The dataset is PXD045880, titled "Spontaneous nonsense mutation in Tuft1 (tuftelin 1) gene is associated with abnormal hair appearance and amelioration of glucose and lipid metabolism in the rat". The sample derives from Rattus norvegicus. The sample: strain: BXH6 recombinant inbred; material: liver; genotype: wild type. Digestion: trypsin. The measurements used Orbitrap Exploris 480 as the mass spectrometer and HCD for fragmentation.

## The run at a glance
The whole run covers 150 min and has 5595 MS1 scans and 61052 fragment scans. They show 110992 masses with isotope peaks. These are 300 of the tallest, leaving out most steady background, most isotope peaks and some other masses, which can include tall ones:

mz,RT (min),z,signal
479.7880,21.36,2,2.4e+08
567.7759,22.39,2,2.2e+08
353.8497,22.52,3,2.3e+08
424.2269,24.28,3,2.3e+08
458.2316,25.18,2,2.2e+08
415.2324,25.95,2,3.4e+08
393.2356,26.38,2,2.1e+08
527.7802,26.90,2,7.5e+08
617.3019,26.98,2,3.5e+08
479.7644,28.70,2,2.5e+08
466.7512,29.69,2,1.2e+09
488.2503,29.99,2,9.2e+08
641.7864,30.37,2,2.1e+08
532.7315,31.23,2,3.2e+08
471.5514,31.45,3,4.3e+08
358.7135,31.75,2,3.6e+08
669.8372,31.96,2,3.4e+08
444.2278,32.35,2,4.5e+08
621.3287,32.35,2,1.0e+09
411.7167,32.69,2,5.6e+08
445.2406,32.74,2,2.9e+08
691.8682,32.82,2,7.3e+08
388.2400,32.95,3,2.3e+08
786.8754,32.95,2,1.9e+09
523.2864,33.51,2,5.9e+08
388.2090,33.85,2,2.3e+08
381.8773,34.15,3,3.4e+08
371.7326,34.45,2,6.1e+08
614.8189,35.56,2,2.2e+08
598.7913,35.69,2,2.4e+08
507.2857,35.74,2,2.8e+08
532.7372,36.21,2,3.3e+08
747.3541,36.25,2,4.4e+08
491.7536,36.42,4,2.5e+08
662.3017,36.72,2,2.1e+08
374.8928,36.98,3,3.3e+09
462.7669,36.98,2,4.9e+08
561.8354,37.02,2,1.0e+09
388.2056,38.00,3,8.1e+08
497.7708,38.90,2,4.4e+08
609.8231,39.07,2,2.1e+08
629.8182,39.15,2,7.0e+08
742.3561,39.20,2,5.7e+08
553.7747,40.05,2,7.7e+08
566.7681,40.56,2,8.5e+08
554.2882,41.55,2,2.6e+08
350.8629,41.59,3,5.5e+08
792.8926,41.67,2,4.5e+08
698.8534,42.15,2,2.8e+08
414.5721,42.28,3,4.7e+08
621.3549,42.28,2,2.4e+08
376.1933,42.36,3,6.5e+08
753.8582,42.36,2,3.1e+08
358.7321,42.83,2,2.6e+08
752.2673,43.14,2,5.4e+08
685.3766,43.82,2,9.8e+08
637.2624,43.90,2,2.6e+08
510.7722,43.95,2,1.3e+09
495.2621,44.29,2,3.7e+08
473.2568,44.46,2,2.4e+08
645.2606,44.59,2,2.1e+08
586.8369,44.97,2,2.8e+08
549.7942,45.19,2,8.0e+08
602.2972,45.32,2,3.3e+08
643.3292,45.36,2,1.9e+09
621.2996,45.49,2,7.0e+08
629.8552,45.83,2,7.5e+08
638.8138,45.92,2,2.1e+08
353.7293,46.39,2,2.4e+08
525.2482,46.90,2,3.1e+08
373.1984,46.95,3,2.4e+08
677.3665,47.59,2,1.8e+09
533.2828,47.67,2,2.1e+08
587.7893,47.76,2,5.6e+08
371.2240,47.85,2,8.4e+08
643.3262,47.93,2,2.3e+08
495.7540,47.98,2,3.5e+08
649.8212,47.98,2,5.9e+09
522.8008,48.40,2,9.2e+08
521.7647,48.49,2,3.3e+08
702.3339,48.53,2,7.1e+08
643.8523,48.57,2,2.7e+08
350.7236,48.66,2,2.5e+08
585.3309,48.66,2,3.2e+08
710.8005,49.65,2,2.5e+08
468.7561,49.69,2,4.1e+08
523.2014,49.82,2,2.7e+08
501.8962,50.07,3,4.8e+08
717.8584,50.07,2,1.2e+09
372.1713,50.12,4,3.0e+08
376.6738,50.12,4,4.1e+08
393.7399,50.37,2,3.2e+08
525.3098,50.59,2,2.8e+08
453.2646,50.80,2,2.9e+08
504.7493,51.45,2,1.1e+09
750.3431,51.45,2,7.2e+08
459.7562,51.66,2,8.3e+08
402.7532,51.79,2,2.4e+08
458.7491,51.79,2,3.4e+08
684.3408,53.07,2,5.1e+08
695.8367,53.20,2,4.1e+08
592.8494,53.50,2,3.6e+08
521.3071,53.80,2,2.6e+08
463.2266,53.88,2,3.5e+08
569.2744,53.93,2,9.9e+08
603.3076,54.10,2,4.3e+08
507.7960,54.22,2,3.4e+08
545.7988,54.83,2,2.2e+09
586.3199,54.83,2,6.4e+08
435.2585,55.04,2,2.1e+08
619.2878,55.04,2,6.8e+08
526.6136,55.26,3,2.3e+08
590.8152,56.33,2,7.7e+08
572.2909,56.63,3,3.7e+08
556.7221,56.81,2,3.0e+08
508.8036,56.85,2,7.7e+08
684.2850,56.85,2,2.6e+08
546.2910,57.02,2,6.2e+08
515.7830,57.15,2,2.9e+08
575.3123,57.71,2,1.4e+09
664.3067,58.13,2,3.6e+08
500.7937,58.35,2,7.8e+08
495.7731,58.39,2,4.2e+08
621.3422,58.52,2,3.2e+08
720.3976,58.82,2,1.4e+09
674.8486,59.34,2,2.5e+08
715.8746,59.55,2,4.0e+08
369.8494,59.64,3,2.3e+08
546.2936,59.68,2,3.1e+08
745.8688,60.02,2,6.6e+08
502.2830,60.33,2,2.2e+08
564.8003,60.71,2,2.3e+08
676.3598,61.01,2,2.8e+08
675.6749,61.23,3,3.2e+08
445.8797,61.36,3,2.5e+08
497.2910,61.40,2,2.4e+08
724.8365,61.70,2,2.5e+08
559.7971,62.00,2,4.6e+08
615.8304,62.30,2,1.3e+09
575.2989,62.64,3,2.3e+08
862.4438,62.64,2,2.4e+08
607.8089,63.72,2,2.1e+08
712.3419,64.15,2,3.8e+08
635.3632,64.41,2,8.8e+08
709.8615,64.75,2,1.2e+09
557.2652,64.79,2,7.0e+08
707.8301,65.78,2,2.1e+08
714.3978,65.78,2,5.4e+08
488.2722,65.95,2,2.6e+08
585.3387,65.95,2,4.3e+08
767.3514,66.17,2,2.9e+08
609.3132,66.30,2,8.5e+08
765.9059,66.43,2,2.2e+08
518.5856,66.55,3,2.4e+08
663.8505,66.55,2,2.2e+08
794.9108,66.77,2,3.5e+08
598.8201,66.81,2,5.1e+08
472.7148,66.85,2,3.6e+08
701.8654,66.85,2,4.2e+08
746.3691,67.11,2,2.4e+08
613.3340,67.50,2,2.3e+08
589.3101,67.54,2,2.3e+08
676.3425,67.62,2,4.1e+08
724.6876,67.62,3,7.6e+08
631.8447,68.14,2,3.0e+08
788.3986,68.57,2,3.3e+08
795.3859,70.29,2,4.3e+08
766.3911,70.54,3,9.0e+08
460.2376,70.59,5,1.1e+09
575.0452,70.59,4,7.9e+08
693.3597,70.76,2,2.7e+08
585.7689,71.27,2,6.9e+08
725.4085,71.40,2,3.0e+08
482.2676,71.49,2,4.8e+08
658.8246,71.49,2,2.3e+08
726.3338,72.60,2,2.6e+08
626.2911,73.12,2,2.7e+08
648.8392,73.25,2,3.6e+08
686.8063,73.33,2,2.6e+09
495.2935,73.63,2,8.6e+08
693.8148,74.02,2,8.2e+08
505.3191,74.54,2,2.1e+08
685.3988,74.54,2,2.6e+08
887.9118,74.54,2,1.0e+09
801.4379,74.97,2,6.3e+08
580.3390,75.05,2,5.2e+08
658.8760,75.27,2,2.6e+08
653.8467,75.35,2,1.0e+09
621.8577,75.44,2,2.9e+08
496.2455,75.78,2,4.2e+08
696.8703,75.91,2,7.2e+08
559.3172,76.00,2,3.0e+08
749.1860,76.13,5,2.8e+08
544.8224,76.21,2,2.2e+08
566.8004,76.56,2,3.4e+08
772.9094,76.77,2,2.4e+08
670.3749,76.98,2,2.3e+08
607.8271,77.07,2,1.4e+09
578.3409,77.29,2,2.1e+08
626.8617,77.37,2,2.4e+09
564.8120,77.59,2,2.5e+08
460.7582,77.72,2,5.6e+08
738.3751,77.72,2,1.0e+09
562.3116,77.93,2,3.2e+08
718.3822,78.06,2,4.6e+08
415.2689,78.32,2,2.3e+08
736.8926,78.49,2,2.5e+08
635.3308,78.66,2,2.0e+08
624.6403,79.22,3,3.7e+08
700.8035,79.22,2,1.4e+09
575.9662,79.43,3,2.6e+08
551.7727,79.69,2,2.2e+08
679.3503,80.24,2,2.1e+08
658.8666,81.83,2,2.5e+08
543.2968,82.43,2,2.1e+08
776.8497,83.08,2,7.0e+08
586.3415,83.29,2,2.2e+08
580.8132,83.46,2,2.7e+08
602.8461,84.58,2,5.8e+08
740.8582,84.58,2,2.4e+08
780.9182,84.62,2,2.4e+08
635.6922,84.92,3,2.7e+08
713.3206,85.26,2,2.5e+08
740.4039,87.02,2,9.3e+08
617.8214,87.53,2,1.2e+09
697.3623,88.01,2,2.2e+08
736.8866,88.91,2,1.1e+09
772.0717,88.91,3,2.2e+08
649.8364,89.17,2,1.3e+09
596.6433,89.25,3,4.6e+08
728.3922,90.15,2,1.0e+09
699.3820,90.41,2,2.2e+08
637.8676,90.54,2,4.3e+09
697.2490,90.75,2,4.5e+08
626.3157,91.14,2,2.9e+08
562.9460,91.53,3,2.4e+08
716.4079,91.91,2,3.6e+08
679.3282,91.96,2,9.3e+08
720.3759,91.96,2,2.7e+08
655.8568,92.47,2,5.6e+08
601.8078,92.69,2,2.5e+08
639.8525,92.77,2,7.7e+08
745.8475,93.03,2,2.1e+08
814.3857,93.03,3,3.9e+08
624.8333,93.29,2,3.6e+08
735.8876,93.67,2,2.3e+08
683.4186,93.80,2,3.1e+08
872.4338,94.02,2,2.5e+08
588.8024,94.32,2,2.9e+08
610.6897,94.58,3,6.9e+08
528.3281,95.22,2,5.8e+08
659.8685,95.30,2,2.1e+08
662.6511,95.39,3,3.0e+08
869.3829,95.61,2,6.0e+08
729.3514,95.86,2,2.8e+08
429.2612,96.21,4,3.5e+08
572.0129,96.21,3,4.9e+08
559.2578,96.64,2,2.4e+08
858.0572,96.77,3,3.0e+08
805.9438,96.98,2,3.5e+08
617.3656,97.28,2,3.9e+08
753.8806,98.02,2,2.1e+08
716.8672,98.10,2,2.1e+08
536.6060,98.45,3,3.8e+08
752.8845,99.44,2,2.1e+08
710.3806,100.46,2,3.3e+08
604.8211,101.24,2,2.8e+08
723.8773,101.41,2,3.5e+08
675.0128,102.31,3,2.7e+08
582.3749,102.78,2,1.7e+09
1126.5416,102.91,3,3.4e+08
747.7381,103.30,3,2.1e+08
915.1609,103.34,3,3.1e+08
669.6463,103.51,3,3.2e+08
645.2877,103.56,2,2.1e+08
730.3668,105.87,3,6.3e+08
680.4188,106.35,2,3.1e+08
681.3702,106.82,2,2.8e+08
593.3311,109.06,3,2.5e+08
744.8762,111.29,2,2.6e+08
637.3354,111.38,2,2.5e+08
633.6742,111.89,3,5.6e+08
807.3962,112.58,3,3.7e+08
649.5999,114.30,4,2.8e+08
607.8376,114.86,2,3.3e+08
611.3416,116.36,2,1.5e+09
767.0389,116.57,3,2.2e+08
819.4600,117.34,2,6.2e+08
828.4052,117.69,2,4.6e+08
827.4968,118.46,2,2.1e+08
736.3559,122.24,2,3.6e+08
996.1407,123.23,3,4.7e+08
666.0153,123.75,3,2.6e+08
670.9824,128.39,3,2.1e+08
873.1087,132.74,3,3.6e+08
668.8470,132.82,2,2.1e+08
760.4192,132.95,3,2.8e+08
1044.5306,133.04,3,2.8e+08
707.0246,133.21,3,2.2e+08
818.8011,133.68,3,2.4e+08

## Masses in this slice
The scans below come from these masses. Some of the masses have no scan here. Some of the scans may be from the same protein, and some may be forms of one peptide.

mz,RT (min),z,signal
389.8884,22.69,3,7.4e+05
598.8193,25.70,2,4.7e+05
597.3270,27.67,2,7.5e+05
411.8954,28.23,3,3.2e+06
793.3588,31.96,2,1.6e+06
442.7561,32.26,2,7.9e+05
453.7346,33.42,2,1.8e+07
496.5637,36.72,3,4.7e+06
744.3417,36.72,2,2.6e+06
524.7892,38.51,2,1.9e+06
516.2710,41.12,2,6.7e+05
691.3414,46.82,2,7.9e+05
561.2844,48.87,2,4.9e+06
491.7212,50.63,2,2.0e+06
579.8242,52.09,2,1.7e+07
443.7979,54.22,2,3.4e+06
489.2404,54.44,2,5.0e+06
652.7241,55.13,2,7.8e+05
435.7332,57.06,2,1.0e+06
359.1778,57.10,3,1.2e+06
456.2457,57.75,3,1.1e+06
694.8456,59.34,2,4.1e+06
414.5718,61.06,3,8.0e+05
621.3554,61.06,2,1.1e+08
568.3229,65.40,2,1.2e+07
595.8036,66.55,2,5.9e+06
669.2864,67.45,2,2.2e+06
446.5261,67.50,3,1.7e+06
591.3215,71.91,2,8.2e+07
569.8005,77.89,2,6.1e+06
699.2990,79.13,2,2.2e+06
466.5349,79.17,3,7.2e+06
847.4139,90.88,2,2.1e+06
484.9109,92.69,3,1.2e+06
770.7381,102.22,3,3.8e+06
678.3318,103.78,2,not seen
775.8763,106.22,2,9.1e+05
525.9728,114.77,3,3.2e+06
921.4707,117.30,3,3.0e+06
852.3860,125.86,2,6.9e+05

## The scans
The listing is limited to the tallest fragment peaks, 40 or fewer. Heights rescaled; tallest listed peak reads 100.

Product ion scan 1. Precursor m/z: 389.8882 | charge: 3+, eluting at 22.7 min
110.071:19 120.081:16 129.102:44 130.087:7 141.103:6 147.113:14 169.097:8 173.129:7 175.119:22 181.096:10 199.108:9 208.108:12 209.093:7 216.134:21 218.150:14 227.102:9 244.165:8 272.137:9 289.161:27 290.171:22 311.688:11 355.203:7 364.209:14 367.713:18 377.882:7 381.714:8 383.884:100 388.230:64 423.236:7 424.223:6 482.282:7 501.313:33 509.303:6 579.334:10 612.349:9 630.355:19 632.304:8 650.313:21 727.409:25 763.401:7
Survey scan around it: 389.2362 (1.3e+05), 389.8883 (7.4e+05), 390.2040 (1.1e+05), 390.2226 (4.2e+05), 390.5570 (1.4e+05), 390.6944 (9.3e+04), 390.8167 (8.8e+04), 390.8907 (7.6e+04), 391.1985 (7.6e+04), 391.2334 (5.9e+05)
Hits: {"QPSKPEIVNR": "near certain, 99%"}
From: CD166 antigen (Alcam, O35112)
Peak labels:
175.119  y1
199.108  int(PE-CO)
208.108  b2-H2O
209.093  b2-NH3
216.134  int(SK)
227.102  int(PE)
272.137  y2-NH3
289.161  y2
355.203  y6-H2O++
364.209  y6++
381.714  b7-H2O++
383.884  precursor-H2O+++
388.230  y3
423.236  b4-H2O
424.223  b4-NH3
501.313  y4
612.349  y5-H2O
630.355  y5
650.313  b6-NH3
727.409  y6
763.401  b7-NH3

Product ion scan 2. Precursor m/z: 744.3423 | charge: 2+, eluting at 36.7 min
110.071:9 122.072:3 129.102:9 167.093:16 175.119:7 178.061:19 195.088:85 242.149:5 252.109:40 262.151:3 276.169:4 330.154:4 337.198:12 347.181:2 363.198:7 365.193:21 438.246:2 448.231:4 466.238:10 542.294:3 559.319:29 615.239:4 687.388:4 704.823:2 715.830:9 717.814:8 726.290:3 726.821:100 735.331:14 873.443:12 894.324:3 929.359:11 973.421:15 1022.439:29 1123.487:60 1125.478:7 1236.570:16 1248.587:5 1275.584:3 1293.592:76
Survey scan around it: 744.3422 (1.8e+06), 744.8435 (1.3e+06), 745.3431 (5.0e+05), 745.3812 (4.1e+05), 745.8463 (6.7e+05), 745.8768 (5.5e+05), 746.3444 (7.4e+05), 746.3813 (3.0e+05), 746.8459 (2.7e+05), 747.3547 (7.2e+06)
Hits: {"GHGLTC[+45.9877]EGQPVTSR": "near certain, 99%"}
From: FGGY carbohydrate kinase domain-containing protein (Fggy, F1LSP9)
Peak labels:
110.071  H immonium
167.093  a2
175.119  y1
195.088  b2
252.109  b3
262.151  y2
337.198  a4
347.181  b4-H2O
363.198  y3
365.193  b4
438.246  a5
448.231  b5-H2O
466.238  b5
542.294  y5-NH3
559.319  y5
615.239  b6
715.830  y13++
735.331  precursor-H2O++
873.443  y8
929.359  b9
1022.439  y9
1123.487  y10
1125.478  b11
1236.570  y11
1275.584  y12-H2O
1293.592  y12

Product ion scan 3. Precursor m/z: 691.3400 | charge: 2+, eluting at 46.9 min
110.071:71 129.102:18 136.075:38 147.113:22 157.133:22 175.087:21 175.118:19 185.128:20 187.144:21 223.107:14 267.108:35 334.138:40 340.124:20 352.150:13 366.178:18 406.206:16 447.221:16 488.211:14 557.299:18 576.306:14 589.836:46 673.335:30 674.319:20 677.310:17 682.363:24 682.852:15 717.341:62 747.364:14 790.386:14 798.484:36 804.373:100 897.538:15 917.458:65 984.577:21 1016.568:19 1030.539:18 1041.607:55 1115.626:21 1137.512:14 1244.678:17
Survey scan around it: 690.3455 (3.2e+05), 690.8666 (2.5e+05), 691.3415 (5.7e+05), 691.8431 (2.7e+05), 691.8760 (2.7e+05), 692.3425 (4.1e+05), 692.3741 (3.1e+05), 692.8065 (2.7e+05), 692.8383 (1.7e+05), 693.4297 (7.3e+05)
Hits: {"YSTLLSPSEQEK": "very likely, 90%"}
From: Arf-GAP with coiled-coil, ANK repeat and PH domain-containing protein (Acap2, A0A8I5ZV04)
Peak labels:
129.102  y1-H2O
136.075  Y immonium
147.113  y1
223.107  a2
334.138  b3-H2O
352.150  b3
447.221  b4-H2O
717.341  y6
804.373  y7
917.458  y8
1030.539  y9

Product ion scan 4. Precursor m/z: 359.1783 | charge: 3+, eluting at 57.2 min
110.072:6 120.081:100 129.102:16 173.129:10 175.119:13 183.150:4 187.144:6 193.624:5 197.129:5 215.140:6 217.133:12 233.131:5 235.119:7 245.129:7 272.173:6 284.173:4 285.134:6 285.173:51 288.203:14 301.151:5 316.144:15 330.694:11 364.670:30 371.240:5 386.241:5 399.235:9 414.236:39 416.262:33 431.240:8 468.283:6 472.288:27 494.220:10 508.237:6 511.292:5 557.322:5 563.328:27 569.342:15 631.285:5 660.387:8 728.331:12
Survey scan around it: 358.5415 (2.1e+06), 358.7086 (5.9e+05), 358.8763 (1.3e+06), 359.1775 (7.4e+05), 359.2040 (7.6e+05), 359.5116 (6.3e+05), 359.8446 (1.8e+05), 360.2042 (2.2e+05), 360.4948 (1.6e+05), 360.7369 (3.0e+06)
Hits: {"FTVPHVC[+45.9877]AR": "near certain, 98%"}
From: Protein transport protein sec16 (Sec16a, A0A8I5ZTA3)
Peak labels:
110.072  H immonium
120.081  F immonium
175.119  y1
316.144  y5++
364.670  y6++
494.220  y4
631.285  y5
728.331  y6

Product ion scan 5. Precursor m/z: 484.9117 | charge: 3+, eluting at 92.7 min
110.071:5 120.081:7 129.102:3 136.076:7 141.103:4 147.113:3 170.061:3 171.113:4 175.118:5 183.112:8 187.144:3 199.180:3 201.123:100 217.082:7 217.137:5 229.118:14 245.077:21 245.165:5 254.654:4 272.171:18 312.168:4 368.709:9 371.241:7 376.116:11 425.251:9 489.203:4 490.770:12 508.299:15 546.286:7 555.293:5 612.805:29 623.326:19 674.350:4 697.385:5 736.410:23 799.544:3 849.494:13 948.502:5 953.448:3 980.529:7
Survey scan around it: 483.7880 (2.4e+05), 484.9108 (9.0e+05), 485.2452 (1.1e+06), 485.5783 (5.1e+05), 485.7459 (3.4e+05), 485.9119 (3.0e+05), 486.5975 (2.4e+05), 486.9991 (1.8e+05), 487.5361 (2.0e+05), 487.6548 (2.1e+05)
Hits: {"DLDEMLLDHVPR": "near certain, 99%"}
From: ATP binding cassette subfamily A member 6 (Abca6, M0R890)
Peak labels:
110.071  H immonium
175.118  y1
201.123  a2
217.082  int(DE-CO)
229.118  b2
245.077  int(DE)
254.654  y4++
272.171  y2
312.168  y5++
368.709  y6++
371.241  y3
376.116  int(DEM)
425.251  y7++
489.203  int(LDEM)
490.770  y8++
508.299  y4
546.286  y9-H2O++
555.293  y9++
612.805  y10++
623.326  y5
736.410  y6
849.494  y7
980.529  y8

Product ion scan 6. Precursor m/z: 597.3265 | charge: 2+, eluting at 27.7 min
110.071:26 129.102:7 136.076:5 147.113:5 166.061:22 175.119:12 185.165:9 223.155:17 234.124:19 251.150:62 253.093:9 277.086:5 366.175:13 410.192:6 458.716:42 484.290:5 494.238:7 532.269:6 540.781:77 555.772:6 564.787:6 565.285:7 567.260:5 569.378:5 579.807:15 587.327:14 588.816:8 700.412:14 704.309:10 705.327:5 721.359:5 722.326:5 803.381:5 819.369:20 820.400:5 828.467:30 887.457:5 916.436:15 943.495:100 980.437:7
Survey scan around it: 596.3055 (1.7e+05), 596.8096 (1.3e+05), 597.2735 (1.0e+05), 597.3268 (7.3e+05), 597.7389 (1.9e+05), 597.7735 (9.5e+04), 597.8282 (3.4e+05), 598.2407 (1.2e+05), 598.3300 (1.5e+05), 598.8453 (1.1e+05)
Hits: {"LHDQLNVQAR": "near certain, 99%"}
From: ATP binding cassette subfamily A member 6 (Abca6, M0R890)
Peak labels:
110.071  H immonium
175.119  y1
223.155  a2
251.150  b2
253.093  int(HD)
366.175  b3
494.238  b4
532.269  y9-NH3++
540.781  y9++
587.327  y5
588.816  precursor-NH3++
700.412  y6
721.359  b6
828.467  y7
943.495  y8

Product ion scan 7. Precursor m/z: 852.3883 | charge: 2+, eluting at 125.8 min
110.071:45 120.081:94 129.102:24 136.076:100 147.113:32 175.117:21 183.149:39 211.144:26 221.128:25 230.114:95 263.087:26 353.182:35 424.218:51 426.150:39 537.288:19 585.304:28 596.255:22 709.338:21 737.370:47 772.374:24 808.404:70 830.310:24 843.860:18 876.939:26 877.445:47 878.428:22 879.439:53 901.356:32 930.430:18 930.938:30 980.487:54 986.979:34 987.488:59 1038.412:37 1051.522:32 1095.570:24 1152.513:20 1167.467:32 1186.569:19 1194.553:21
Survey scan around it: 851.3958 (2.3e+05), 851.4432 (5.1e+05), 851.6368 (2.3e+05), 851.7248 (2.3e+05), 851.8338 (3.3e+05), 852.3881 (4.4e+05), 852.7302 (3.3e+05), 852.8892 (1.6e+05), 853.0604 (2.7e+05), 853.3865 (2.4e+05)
Hits: {"[-17.0265]-QIQALEHAYDDLC[+45.9877]R": "very likely, 90%"}
From: Ubiquitin-like modifier-activating enzyme ATG7 (Atg7, Q641Y5)
Peak labels:
110.071  H immonium
136.076  Y immonium
175.117  y1
353.182  b3
424.218  b4
830.310  y6
843.860  precursor-NH3++
901.356  y7
1038.412  y8
1152.513  b10
1167.467  y9

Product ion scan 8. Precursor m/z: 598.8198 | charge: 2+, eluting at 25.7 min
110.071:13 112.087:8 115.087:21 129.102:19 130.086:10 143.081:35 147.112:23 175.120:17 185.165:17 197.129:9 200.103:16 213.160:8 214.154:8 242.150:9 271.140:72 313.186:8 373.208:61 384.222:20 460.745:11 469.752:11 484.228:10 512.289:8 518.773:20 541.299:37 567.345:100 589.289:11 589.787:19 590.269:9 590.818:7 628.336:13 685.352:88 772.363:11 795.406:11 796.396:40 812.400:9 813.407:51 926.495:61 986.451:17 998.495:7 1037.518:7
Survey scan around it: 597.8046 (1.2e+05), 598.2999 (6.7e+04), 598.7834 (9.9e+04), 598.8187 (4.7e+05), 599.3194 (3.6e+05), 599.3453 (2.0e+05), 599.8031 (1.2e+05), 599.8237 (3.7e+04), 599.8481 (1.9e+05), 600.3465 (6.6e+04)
Hits: {"AAQLQGSPAPEK": "near certain, 99%"}
From: Nuclear mitotic apparatus protein 1 (Numa1, F1LW91)
Peak labels:
115.087  a2
129.102  y1-H2O
130.086  y1-NH3
143.081  b2
147.112  y1
200.103  int(AQ)
214.154  int(QL-CO)
242.150  int(QL)
271.140  b3
313.186  int(AQL)
373.208  y3
384.222  b4
512.289  b5
518.773  y10-H2O++
541.299  y5
628.336  y6
685.352  y7
795.406  y8-H2O
796.396  y8-NH3
813.407  y8
926.495  y9
1037.518  y10-NH3

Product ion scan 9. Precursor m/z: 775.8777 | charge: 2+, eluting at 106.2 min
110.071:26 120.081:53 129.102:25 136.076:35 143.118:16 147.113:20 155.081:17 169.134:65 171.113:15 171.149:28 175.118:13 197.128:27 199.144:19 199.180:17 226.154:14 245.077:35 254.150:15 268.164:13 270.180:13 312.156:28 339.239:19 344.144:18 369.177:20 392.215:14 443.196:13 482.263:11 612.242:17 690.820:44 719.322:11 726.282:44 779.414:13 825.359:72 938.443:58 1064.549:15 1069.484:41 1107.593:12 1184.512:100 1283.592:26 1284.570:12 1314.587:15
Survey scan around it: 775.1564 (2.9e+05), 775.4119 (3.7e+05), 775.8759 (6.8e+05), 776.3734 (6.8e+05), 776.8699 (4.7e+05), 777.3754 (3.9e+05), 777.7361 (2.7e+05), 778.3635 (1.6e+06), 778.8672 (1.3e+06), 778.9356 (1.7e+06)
Hits: {"LGPVDMLVNC[+45.9877]AGTSK": "near certain, 99%"}
From: 3-dehydrosphinganine reductase (Kdsr, A0A8I6AMK1)
Peak labels:
129.102  y1-H2O
143.118  a2
147.113  y1
155.081  int(GP)
169.134  int(PV-CO)
171.113  b2
197.128  int(PV)
254.150  int(GPV)
268.164  b3
312.156  int(PVD)
369.177  int(GPVD)
392.215  y4
443.196  int(PVDM)
482.263  b5
612.242  y6
690.820  y13++
719.322  y14++
726.282  y7
825.359  y8
938.443  y9
1069.484  y10
1184.512  y11
1283.592  y12

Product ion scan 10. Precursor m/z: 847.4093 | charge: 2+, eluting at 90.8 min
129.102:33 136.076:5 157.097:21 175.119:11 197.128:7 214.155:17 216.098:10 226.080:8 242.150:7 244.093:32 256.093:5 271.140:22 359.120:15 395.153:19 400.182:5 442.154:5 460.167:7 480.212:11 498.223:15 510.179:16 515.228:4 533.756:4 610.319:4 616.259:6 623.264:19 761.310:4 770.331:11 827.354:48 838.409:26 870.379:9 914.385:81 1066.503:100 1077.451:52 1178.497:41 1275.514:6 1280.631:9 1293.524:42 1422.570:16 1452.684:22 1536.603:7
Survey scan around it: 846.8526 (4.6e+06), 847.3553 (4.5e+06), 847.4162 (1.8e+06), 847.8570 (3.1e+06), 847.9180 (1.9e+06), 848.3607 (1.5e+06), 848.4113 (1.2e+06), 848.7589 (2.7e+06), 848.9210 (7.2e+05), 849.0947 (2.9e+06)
Hits: {"QIGDTLPVSC[+45.9877]TISASR": "very likely, 90%"}
From: CD166 antigen (Alcam, O35112)
Peak labels:
175.119  y1
214.155  a2
242.150  b2
498.223  b5-NH3
533.756  y10++
610.319  b6-H2O
838.409  precursor-H2O++
870.379  y8
1066.503  y10
1280.631  y12
1452.684  y14
Likely co-fragmented peptide: GVNEDTYSGFLDC[+45.9877]AR, charge 2, m/z 846.86; its peaks: b2 157.097, b3 271.140, y3 395.153, b4 400.182, y4 510.179, b6 616.259, y5 623.264, y6 770.331, y7 827.354, y8 914.385, y9 1077.451, y10 1178.497, y11 1293.524, y12 1422.570, y13 1536.603

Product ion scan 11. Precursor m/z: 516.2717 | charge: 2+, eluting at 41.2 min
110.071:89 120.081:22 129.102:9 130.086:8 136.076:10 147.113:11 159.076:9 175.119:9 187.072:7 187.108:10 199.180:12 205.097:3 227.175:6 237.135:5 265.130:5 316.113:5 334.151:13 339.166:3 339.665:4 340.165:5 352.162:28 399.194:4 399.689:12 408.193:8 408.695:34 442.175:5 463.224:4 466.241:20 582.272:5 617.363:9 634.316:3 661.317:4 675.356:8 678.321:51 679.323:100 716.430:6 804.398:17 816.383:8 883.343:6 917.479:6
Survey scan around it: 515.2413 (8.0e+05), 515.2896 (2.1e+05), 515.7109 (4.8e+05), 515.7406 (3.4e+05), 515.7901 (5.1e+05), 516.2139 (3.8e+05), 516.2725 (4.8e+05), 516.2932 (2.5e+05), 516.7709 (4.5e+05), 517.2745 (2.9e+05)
Hits: {"DAEVGSNLVK": "likely, 80%"}
From: Beta,beta-carotene 15,15'-dioxygenase (Bco1, Q91XT5), if the peptide is right
Peak labels:
129.102  y1-H2O
130.086  y1-NH3
147.113  y1
159.076  a2
187.072  b2
316.113  b3
617.363  y6
716.430  y7

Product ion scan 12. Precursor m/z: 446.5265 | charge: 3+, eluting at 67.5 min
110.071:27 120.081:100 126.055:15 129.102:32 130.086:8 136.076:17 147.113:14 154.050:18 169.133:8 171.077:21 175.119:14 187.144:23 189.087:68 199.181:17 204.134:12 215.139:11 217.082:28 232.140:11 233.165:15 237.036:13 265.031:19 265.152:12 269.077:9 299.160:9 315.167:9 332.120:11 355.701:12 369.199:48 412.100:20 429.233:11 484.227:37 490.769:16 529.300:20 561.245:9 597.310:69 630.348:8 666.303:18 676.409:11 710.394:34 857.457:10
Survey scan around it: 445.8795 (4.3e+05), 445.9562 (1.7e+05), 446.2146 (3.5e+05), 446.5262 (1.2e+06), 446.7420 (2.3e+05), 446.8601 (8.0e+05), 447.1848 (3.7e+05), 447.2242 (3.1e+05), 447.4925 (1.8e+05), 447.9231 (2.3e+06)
Hits: {"SEDC[+45.9877]FILDHGR": "near certain, 99%"}
From: Gelsolin (Gsn, Q68FP1)
Peak labels:
110.071  H immonium
120.081  F immonium
175.119  y1
189.087  a2
217.082  b2
232.140  y2
237.036  int(DC[+45.9877]-CO)
265.031  int(DC[+45.9877])
299.160  y5++
355.701  y6++
369.199  y3
412.100  int(DC[+45.9877]F)
429.233  y7++
484.227  y4
561.245  y9++
597.310  y5
710.394  y6
857.457  y7

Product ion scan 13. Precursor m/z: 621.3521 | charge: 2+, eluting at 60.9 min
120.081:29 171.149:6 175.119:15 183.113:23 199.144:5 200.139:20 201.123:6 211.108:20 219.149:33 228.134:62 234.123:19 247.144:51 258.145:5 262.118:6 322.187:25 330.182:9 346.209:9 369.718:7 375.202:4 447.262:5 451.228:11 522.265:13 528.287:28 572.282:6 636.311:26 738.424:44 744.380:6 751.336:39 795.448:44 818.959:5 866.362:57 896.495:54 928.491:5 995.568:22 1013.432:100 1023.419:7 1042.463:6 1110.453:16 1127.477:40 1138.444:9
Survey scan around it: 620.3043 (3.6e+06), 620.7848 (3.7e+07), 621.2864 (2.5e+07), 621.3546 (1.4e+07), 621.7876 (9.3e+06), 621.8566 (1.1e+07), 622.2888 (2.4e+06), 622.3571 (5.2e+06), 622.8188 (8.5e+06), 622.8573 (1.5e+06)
Hits: {"VFVTGPLPAQGR": "near certain, 99%"}
From: RCG54768, isoform CRA_b (rCG_54768, A6IJ79)
Peak labels:
120.081  F immonium
175.119  y1
219.149  a2
247.144  b2
258.145  int(VTG)
346.209  b3
369.718  y7++
447.262  b4
528.287  y5
738.424  y7
795.448  y8
896.495  y9
995.568  y10

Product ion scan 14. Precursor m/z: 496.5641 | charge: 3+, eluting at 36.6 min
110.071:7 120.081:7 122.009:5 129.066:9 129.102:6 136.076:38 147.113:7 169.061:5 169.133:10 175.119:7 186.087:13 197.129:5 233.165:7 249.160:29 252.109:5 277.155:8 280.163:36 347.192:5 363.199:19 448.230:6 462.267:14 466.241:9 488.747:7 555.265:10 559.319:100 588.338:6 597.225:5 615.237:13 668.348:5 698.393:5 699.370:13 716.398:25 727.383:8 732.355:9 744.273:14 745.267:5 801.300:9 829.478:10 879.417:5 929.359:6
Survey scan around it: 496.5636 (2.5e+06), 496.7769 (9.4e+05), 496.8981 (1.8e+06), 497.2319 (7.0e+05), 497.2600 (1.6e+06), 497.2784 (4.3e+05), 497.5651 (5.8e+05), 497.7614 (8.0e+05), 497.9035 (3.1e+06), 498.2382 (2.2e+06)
Same neutral mass as scan 2, at another charge and at about the same time. Recurring here: that scan's b3, b5, b6, b9, y1, y3 and y5.
Hits: {"GHGLTC[+45.9877]EGQPVTSR": "near certain, 99%"}
From: FGGY carbohydrate kinase domain-containing protein (Fggy, F1LSP9)
Peak labels:
110.071  H immonium
169.133  int(PV-CO)
175.119  y1
186.087  int(GQ)
197.129  int(PV)
252.109  b3
280.163  y5++
363.199  y3
448.230  b5-H2O
462.267  y4
466.241  b5
559.319  y5
597.225  b6-H2O
615.237  b6
744.273  b7
801.300  b8
929.359  b9

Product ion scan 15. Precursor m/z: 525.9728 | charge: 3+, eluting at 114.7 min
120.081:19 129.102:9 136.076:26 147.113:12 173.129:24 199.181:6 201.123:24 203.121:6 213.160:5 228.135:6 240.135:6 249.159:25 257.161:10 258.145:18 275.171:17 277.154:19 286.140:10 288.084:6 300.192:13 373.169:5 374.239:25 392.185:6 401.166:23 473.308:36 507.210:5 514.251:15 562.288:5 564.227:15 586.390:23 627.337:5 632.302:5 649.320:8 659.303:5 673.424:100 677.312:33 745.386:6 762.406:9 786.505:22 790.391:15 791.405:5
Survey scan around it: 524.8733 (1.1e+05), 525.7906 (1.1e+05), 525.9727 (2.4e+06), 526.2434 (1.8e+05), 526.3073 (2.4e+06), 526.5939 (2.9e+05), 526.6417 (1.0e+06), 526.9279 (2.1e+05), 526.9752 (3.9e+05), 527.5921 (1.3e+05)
Hits: {"IYIDDGLISLVVQK": "near certain, 99%"}
From: Pyruvate kinase PKLR (Pklr, P12928)
Peak labels:
129.102  y1-H2O
136.076  Y immonium
147.113  y1
173.129  int(IS-CO)
201.123  int(IS)
213.160  int(LV)
228.135  int(VQ)
249.159  a2
257.161  y2-H2O
258.145  y2-NH3
275.171  y2
277.154  b2
286.140  int(DGL)
288.084  int(DDG)
300.192  int(SLV)
374.239  y3
401.166  int(IDDG)
473.308  y4
507.210  int(YIDD)
586.390  y5
649.320  a6
659.303  b6-H2O
673.424  y6
677.312  b6
762.406  a7
786.505  y7
790.391  b7

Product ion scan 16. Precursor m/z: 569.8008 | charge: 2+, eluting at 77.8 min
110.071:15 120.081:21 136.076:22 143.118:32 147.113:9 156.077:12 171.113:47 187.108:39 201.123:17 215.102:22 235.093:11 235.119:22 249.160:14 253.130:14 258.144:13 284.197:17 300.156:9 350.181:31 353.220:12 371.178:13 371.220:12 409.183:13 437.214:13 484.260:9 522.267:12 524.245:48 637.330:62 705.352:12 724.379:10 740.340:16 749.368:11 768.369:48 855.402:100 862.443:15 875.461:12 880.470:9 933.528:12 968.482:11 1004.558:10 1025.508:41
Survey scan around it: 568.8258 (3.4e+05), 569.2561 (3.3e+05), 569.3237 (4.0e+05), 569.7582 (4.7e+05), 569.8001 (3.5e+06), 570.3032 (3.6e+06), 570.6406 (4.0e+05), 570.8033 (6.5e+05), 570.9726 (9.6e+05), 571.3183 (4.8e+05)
Hits: {"LGLSMLSSPHP": "near certain, 99%"}
From: Transmembrane protein 14C (Tmem14c, F7FLK4)
Peak labels:
110.071  H immonium
143.118  a2
171.113  b2
201.123  int(LS)
235.119  y2-H2O
253.130  y2
258.144  int(GLS)
284.197  b3
350.181  y3
353.220  b4-H2O
409.183  int(SSPH)
437.214  y4
484.260  b5-H2O
524.245  y5
637.330  y6
768.369  y7
855.402  y8
968.482  y9
1025.508  y10

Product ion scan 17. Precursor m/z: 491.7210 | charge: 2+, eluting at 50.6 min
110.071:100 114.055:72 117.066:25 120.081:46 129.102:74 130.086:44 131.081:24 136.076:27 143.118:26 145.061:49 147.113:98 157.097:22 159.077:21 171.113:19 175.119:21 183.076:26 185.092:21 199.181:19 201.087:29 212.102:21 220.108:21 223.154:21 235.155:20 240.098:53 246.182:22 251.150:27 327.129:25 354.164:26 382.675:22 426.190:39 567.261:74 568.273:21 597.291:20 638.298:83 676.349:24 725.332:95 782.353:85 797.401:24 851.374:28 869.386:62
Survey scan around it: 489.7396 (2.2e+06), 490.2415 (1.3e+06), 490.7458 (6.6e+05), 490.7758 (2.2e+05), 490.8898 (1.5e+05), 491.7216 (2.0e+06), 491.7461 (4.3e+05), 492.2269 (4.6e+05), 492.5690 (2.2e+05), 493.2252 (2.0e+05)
Hits: {"[+42.0106]-ASGSAC[+45.9877]TAVK": "near certain, 99%"}
From: S-methyl-5'-thioadenosine phosphorylase (Mtap, Q7TP15)
Peak labels:
114.055  b1
117.066  int(SG-CO)
129.102  y1-H2O
130.086  y1-NH3
131.081  int(SA-CO)
143.118  int(AV-CO)
145.061  int(SG)
147.113  y1
159.077  int(SA)
171.113  int(AV)
183.076  b2-H2O
201.087  b2
240.098  b3-H2O
246.182  y2
327.129  b4-H2O
354.164  y7-H2O++
382.675  y8-H2O++
426.190  y9-H2O++
567.261  y5
638.298  y6
725.332  y7
782.353  y8
851.374  y9-H2O
869.386  y9

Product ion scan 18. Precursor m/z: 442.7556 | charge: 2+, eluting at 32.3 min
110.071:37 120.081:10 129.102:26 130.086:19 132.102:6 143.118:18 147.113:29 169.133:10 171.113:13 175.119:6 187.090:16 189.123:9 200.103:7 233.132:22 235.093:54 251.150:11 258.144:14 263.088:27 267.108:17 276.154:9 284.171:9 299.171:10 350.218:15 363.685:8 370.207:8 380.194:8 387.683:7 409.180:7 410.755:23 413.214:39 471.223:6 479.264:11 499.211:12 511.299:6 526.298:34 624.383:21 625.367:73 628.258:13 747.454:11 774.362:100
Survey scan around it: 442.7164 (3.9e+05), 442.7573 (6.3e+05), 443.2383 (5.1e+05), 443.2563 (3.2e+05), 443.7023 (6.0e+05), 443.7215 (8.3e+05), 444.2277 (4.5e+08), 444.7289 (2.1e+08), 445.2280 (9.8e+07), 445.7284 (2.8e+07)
Hits: {"M[+15.9949]LLNLHK": "near certain, 99%"}
From: Proteasome (Prosome, macropain) 26S subunit, non-ATPase, 14 (Psmd14, A0A0G2JZJ1)
Peak labels:
110.071  H immonium
129.102  y1-H2O
130.086  y1-NH3
147.113  y1
233.132  a2
284.171  y2
410.755  precursor-CH4SO++
471.223  b4-NH3
511.299  y4
624.383  y5

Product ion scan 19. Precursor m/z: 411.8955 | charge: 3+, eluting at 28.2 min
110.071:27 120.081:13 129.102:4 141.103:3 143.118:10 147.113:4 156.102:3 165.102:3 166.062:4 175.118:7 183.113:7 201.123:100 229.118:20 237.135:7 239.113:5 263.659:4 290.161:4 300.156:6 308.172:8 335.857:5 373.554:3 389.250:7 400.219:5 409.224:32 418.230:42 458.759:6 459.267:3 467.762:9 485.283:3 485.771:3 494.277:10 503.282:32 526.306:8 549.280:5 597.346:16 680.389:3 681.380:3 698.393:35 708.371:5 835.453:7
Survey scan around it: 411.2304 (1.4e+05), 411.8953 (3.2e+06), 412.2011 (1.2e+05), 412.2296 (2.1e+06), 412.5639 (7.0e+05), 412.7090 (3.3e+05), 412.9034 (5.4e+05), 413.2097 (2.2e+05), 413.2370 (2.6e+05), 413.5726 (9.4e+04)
Hits: {"DLAVHTAHTLR": "near certain, 99%"}
From: Alanyl-tRNA editing protein Aarsd1 (Aarsd1, Q5XI97)
Peak labels:
110.071  H immonium
175.118  y1
201.123  a2
229.118  b2
237.135  int(VH)
239.113  int(HT)
263.659  y4++
300.156  b3
308.172  int(AVH)
335.857  y9+++
373.554  y10+++
389.250  y3
409.224  y7-H2O++
418.230  y7++
458.759  y8-H2O++
467.762  y8++
494.277  y9-H2O++
503.282  y9++
526.306  y4
597.346  y5
680.389  y6-H2O
698.393  y6
708.371  b7
835.453  y7

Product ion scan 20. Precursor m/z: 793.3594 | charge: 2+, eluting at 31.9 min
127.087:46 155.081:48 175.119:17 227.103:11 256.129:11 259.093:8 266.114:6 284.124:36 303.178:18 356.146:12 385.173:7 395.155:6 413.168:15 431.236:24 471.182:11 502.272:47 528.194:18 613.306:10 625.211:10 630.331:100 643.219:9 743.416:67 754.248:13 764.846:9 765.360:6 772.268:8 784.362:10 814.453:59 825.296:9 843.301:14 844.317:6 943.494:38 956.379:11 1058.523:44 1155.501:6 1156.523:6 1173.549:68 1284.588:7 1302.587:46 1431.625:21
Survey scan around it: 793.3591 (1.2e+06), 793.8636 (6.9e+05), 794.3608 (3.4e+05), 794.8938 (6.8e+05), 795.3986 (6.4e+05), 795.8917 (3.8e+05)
Hits: {"GPEEDDEAIQAQQR": "near certain, 99%"}
From: Evolutionarily conserved signaling intermediate in Toll pathway, mitochondrial (Ecsit, Q5XIC2)
Peak labels:
127.087  a2
155.081  b2
175.119  y1
227.103  int(PE)
256.129  a3
259.093  int(EE)
266.114  b3-H2O
284.124  b3
303.178  y2
356.146  int(PEE)
385.173  a4
395.155  b4-H2O
413.168  b4
431.236  y3
502.272  y4
528.194  b5
613.306  y5-NH3
625.211  b6-H2O
630.331  y5
643.219  b6
743.416  y6
754.248  b7-H2O
764.846  y13++
772.268  b7
814.453  y7
825.296  b8-H2O
843.301  b8
943.494  y8
956.379  b9
1058.523  y9
1156.523  y10-NH3
1173.549  y10
1284.588  y11-H2O
1302.587  y11
1431.625  y12

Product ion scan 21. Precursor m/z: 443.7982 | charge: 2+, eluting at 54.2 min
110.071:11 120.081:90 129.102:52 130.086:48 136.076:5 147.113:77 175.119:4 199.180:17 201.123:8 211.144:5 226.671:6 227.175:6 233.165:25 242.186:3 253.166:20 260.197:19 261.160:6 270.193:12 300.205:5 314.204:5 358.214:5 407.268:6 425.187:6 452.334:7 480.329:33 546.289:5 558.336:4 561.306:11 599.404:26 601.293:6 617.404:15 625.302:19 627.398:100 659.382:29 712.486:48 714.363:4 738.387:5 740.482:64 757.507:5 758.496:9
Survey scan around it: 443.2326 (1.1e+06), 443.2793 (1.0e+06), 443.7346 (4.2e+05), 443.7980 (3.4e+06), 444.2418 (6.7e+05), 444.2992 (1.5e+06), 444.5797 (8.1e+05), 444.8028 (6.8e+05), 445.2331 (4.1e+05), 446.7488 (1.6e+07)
Hits: {"KLTQRIK": "long shot, 25%", "KLTQRLK": "long shot, 25%"}
Mass alone cannot separate the I and L versions.
From: RAS guanyl-releasing protein 1 (Rasgrp1, Q9R1K8), if the peptide is right
Peak labels for the first candidate:
129.102  y1-H2O
130.086  y1-NH3
147.113  y1
242.186  b2
260.197  y2
314.204  b5++
599.404  a5
627.398  b5
712.486  a6
740.482  b6
758.496  y6

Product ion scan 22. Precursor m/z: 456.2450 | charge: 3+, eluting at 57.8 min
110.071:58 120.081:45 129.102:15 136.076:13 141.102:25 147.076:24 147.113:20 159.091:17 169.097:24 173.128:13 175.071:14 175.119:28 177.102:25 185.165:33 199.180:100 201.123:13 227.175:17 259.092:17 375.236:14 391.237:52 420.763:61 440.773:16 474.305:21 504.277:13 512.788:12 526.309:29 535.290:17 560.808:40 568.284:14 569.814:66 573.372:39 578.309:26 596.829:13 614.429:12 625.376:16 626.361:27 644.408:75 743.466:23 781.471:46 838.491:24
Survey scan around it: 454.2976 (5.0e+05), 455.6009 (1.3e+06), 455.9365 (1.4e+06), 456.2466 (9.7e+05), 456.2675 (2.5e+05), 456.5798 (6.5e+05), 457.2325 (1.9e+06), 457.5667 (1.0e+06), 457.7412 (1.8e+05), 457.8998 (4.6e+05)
Hits: {"SSPAWGGVVTLHR": "near certain, 99%"}
From: Alanyl-tRNA editing protein Aarsd1 (Aarsd1, Q5XI97)
Peak labels:
110.071  H immonium
147.076  a2
159.091  W immonium
175.071  b2
175.119  y1
391.237  y7++
504.277  y9-NH3++
512.788  y9++
526.309  y4
568.284  int(PAWGGV)
596.829  y11++
625.376  y5
781.471  y7
838.491  y8
Likely co-fragmented peptide: LIEEVHAVVTVR, charge 3, m/z 455.60; its peaks: b2 227.175, y3 375.236, y4 474.305, y5 573.372, y6 644.408

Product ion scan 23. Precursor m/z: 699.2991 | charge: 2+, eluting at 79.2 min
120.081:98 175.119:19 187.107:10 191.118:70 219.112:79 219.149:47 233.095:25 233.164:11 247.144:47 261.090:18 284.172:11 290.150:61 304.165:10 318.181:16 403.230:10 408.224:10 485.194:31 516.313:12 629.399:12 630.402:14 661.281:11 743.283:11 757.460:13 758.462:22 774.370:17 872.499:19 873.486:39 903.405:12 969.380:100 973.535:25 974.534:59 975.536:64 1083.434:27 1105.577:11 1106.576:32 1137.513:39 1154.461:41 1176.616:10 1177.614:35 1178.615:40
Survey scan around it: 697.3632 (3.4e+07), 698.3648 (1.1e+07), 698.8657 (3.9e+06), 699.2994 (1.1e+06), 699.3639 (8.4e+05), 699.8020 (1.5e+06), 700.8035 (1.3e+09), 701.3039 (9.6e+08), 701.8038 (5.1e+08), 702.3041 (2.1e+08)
Hits: {"MESFELLC[+45.9877]DHK": "near certain, 99%"}
From: Regulator of microtubule dynamics protein 2 (Rmdn2, Q498D5)
Peak labels:
120.081  F immonium
233.095  a2
261.090  b2
284.172  y2
661.281  y5
774.370  y6
903.405  y7
1137.513  y9

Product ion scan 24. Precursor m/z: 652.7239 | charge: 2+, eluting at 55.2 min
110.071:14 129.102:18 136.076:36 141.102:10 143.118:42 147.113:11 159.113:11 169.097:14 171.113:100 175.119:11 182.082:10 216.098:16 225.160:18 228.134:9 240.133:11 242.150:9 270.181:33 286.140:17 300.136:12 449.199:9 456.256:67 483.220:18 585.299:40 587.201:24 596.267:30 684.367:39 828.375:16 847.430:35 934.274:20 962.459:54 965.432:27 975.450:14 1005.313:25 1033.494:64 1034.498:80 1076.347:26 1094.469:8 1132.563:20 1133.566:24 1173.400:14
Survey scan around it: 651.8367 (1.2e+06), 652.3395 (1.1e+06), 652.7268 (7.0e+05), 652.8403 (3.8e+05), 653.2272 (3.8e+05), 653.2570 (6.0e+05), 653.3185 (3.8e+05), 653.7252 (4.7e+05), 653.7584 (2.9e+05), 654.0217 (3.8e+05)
Hits: {"MPAASTC[+45.9877]C[+45.9877]GDEK": "very likely, 90%"}
From: Protein transport protein sec16 (Sec16a, A0A8I5ZTA3)
Peak labels:
129.102  y1-H2O
147.113  y1
300.136  b3
587.201  y11++
934.274  y8
1005.313  y9
1076.347  y10
1173.400  y11
Likely co-fragmented peptide: VAVADYVEPSPR, charge 2, m/z 651.84; its peaks: b2 171.113, y1 175.119, b3 270.181, y4 456.256, y5 585.299, y6 684.367, y7 847.430, y8 962.459, y9 1033.494, y10 1132.563

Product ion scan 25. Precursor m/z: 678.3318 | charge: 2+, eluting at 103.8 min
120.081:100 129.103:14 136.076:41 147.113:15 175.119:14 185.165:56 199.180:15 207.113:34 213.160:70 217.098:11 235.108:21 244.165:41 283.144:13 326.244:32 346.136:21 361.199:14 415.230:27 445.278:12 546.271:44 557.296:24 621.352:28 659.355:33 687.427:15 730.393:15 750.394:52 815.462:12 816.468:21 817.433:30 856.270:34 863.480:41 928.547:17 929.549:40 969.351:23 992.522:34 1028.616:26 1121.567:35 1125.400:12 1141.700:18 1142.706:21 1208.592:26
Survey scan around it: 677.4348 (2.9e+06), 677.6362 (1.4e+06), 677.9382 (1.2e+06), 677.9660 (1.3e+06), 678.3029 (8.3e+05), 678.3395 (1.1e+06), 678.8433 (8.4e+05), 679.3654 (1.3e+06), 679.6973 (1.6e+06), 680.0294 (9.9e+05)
Hits: {"FSEEIEFLWR": "very likely, 90%"}
From: Regulator of microtubule dynamics protein 2 (Rmdn2, Q498D5)
Peak labels:
120.081  F immonium
175.119  y1
207.113  a2
217.098  b2-H2O
235.108  b2
346.136  b3-H2O
361.199  y2
621.352  y4
750.394  y5
863.480  y6
992.522  y7
1121.567  y8
1208.592  y9
Likely co-fragmented peptide: VLLVLELQGLQK, charge 2, m/z 676.93; its peaks: y1 147.113, b2 213.160, b3 326.244, y4 445.278, y7 815.462, y8 928.547

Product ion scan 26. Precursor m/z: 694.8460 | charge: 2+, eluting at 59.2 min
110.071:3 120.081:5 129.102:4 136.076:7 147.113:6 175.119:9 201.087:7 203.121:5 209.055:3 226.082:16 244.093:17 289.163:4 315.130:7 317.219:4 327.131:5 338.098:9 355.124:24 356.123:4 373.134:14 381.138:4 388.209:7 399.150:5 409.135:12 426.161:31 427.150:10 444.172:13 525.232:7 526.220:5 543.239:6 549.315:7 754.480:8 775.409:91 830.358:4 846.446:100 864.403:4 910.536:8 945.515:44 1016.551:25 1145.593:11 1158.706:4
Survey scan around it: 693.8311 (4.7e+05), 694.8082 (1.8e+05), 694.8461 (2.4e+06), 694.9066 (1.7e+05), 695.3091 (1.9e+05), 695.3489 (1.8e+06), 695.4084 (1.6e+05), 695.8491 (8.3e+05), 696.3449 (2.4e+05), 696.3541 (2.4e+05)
Hits: {"ENEAVAPEFINR": "near certain, 99%"}
From: Mitochondrial ribosomal protein L18 (Mrpl18, A0A8I6AV53)
Peak labels:
120.081  F immonium
175.119  y1
201.087  int(EA)
226.082  b2-H2O
244.093  b2
289.163  y2
315.130  int(NEA)
355.124  b3-H2O
373.134  b3
388.209  y6++
426.161  b4-H2O
427.150  b4-NH3
444.172  b4
525.232  b5-H2O
543.239  b5
549.315  y4
775.409  y6
846.446  y7
945.515  y8
1016.551  y9
1145.593  y10

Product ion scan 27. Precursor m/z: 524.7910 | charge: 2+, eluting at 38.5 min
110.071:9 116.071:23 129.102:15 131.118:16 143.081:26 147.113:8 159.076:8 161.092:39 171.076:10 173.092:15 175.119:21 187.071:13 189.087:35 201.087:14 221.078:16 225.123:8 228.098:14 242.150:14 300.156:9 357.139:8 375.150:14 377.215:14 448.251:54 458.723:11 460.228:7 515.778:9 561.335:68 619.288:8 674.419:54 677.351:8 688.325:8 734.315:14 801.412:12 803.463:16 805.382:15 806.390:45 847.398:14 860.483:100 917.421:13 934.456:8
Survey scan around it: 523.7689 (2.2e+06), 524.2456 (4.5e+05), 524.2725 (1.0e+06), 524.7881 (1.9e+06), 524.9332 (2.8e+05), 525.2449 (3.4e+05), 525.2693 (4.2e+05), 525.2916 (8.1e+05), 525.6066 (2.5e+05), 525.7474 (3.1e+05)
Hits: {"STGELLATTR": "very likely, 90%"}
From: Evolutionarily conserved signaling intermediate in Toll pathway, mitochondrial (Ecsit, Q5XIC2)
Peak labels:
159.076  int(TG)
161.092  a2
171.076  b2-H2O
173.092  int(AT)
175.119  y1
187.071  int(GE)
189.087  b2
228.098  b3-H2O
300.156  int(GEL)
357.139  b4-H2O
375.150  b4
377.215  y3
448.251  y4
515.778  precursor-H2O++
561.335  y5
674.419  y6
803.463  y7
860.483  y8

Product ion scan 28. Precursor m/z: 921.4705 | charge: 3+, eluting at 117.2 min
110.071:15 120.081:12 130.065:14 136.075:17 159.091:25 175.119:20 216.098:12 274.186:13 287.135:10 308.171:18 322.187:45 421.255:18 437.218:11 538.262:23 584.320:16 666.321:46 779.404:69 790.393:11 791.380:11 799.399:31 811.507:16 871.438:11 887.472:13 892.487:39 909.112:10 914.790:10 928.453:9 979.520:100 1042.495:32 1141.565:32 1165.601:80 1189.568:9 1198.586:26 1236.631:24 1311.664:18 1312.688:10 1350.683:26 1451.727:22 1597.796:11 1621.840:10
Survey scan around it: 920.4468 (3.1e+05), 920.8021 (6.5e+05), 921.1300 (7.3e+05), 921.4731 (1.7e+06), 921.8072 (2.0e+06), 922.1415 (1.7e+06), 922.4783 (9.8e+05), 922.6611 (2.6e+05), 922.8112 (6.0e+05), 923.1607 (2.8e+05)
Hits: {"GLHLYGTEGNVGLTNAWSIIQTDFR": "near certain, 99%"}
From: Tetraspanin-4 (Tspan4, A0A8I5Y7S7)
Peak labels:
110.071  H immonium
120.081  F immonium
136.075  Y immonium
159.091  W immonium
175.119  y1
216.098  int(TN)
287.135  int(TNA)
308.171  b3
322.187  y2
421.255  b4
437.218  y3
538.262  y4
584.320  b5
666.321  y5
779.404  y6
790.393  b16-H2O++
799.399  b16++
871.438  b8
892.487  y7
928.453  b9
979.520  y8
1042.495  b10
1141.565  b11
1165.601  y9
1198.586  b12
1236.631  y10
1311.664  b13
1350.683  y11
1451.727  y12
1597.796  b16
1621.840  y14

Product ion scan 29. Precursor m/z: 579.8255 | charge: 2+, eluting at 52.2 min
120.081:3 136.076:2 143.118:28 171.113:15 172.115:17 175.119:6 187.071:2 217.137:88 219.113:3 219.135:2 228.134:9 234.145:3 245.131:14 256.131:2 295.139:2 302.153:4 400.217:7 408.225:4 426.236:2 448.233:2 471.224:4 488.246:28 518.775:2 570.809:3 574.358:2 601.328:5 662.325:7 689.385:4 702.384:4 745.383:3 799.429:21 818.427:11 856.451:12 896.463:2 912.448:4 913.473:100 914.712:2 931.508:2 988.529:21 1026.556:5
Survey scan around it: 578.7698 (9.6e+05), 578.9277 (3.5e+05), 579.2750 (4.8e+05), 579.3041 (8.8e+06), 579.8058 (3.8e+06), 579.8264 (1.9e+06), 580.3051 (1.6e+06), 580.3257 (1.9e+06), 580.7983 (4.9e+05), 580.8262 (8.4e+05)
Hits: {"AVGLEDQIVSK": "near certain, 99%"}
From: Kynurenine 3-monooxygenase (Kmo, O88867)
Peak labels:
143.118  a2
171.113  b2
228.134  b3
234.145  y2
574.358  y5
689.385  y6
818.427  y7
931.508  y8
988.529  y9

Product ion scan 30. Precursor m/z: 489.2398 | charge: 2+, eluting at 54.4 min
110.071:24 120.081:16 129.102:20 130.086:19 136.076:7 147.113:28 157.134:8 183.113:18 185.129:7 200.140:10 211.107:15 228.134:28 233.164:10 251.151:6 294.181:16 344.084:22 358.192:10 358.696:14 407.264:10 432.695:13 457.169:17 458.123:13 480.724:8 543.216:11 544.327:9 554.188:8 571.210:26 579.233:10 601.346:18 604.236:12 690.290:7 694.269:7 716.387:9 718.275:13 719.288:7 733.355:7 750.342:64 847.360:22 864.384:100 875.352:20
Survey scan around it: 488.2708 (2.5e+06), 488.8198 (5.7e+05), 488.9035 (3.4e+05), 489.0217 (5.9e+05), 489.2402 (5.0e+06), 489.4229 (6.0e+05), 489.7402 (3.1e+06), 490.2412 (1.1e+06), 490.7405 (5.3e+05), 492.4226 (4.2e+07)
Hits: {"INC[+45.9877]GHLFK": "near certain, 99%"}
From: Regulator of microtubule dynamics protein 2 (Rmdn2, Q498D5)
Peak labels:
110.071  H immonium
120.081  F immonium
129.102  y1-H2O
130.086  y1-NH3
147.113  y1
200.140  a2
211.107  b2-NH3
228.134  b2
251.151  int(HL)
294.181  y2
344.084  int(C[+45.9877]GH)
407.264  y3
432.695  y7++
457.169  int(C[+45.9877]GHL)
458.123  int(NC[+45.9877]GH)
480.724  precursor-NH3++
543.216  a5
544.327  y4
554.188  b5-NH3
571.210  b5
601.346  y5
750.342  y6
847.360  y7-NH3
864.384  y7

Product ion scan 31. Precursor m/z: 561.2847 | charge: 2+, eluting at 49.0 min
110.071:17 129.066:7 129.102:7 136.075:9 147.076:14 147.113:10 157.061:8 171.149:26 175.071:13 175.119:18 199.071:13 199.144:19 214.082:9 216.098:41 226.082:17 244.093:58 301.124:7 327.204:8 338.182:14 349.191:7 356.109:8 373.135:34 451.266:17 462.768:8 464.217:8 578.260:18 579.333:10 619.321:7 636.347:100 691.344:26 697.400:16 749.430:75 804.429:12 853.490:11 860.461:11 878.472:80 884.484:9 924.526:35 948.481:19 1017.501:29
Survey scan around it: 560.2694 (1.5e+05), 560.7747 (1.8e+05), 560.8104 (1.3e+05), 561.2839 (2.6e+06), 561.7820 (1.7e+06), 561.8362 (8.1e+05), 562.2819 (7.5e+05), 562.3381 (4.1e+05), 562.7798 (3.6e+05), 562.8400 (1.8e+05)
Hits: {"NEELGQLYR": "near certain, 99%"}
From: Pyridoxine-5'-phosphate oxidase (Pnpo, O88794)
Peak labels:
136.075  Y immonium
175.119  y1
216.098  a2
226.082  b2-H2O
244.093  b2
338.182  y2
356.109  b3-NH3
373.135  b3
451.266  y3
619.321  y5-NH3
636.347  y5
749.430  y6
860.461  y7-H2O
878.472  y7
Likely co-fragmented peptide: VVAGVASALAHK, charge 2, m/z 561.84; its peaks: y1 147.113, b2 199.144, b4 327.204, y7 697.400, y9 853.490, y10 924.526

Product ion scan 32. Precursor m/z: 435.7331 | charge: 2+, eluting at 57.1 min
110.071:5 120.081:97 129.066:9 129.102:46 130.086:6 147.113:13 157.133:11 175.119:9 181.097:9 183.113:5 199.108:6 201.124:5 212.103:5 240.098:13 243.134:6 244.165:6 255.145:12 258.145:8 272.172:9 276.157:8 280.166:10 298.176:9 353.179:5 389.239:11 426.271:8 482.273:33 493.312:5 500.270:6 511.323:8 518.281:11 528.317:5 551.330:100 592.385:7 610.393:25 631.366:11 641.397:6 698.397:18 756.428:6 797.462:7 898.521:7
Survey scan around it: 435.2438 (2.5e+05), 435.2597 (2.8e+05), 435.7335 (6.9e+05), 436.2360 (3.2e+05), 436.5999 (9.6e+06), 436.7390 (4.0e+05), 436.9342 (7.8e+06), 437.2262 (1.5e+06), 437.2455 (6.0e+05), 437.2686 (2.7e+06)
Hits: {"[-17.0265]-QQLELEK": "near certain, 99%"}
From: Alpha-1-acid glycoprotein (Orm1, P02764)
Peak labels:
129.102  y1-H2O
130.086  y1-NH3
147.113  y1
212.103  a2
240.098  b2
258.145  y2-H2O
276.157  y2
353.179  b3
389.239  y3
500.270  y4-H2O
518.281  y4
631.366  y5

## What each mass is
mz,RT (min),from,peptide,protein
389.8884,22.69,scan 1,QPSKPEIVNR,Alcam
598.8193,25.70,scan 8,AAQLQGSPAPEK,Numa1
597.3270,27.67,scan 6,LHDQLNVQAR,Abca6
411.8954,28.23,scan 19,DLAVHTAHTLR,Aarsd1
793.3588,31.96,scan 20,GPEEDDEAIQAQQR,Ecsit
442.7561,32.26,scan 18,M[+15.9949]LLNLHK,Psmd14
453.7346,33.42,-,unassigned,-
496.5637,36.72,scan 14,GHGLTC[+45.9877]EGQPVTSR,Fggy
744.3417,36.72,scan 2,GHGLTC[+45.9877]EGQPVTSR,Fggy
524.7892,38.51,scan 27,STGELLATTR,Ecsit
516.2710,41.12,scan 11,DAEVGSNLVK (uncertain),"Bco1, if the peptide is right"
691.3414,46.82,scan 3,YSTLLSPSEQEK,Acap2
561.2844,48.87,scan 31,NEELGQLYR,Pnpo
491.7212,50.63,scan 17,[+42.0106]-ASGSAC[+45.9877]TAVK,Mtap
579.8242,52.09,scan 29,AVGLEDQIVSK,Kmo
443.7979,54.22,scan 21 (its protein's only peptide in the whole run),KLTQRIK (only a guess),"Rasgrp1, if the peptide is right (rests on one peptide)"
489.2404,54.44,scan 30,INC[+45.9877]GHLFK,Rmdn2
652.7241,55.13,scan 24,MPAASTC[+45.9877]C[+45.9877]GDEK,Sec16a
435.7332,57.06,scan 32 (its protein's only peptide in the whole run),[-17.0265]-QQLELEK,Orm1 (rests on one peptide)
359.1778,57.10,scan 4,FTVPHVC[+45.9877]AR,Sec16a
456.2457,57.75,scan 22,SSPAWGGVVTLHR,Aarsd1
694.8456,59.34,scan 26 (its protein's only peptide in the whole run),ENEAVAPEFINR,Mrpl18 (rests on one peptide)
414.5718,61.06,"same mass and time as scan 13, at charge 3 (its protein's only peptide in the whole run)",VFVTGPLPAQGR,"RCG54768, isoform CRA_b (A6IJ79) (rests on one peptide)"
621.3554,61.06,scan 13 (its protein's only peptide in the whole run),VFVTGPLPAQGR,"RCG54768, isoform CRA_b (A6IJ79) (rests on one peptide)"
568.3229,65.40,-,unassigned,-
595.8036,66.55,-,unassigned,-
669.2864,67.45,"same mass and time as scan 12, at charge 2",SEDC[+45.9877]FILDHGR,Gsn
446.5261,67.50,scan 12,SEDC[+45.9877]FILDHGR,Gsn
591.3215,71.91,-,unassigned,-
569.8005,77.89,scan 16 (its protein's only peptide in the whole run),LGLSMLSSPHP,Tmem14c (rests on one peptide)
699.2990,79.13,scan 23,MESFELLC[+45.9877]DHK,Rmdn2
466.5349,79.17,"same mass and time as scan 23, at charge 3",MESFELLC[+45.9877]DHK,Rmdn2
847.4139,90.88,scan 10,QIGDTLPVSC[+45.9877]TISASR,Alcam
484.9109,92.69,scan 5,DLDEMLLDHVPR,Abca6
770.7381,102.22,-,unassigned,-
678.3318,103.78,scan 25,FSEEIEFLWR,Rmdn2
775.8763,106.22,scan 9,LGPVDMLVNC[+45.9877]AGTSK,Kdsr
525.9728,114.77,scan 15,IYIDDGLISLVVQK,Pklr
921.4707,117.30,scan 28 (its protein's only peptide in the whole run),GLHLYGTEGNVGLTNAWSIIQTDFR,Tspan4 (rests on one peptide)
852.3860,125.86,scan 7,[-17.0265]-QIQALEHAYDDLC[+45.9877]R,Atg7

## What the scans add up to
- Scans 1 and 10: 2 peptides of CD166 antigen (Alcam, O35112). These scans cover residues 133-142 and 345-360 of its 583 residues.
- Scans 4 and 24: 2 peptides of Protein transport protein sec16 (Sec16a, A0A8I5ZTA3). These scans cover residues 1448-1456 and 1689-1700 of its 2366 residues.
- Scans 5 and 6: 2 peptides of ATP binding cassette subfamily A member 6 (Abca6, M0R890). These scans cover residues 113-124 and 1412-1421 of its 1627 residues.
- Scans 19 and 22: 2 peptides of Alanyl-tRNA editing protein Aarsd1 (Aarsd1, Q5XI97). These scans cover residues 295-318 of its 412 residues.
- Scans 20 and 27: 2 peptides of Evolutionarily conserved signaling intermediate in Toll pathway, mitochondrial (Ecsit, Q5XIC2). These scans cover residues 395-404 and 417-430 of its 434 residues.
- Scans 23, 25 and 30: 3 peptides of Regulator of microtubule dynamics protein 2 (Rmdn2, Q498D5). These scans cover residues 199-209, 212-221 and 284-291 of its 412 residues.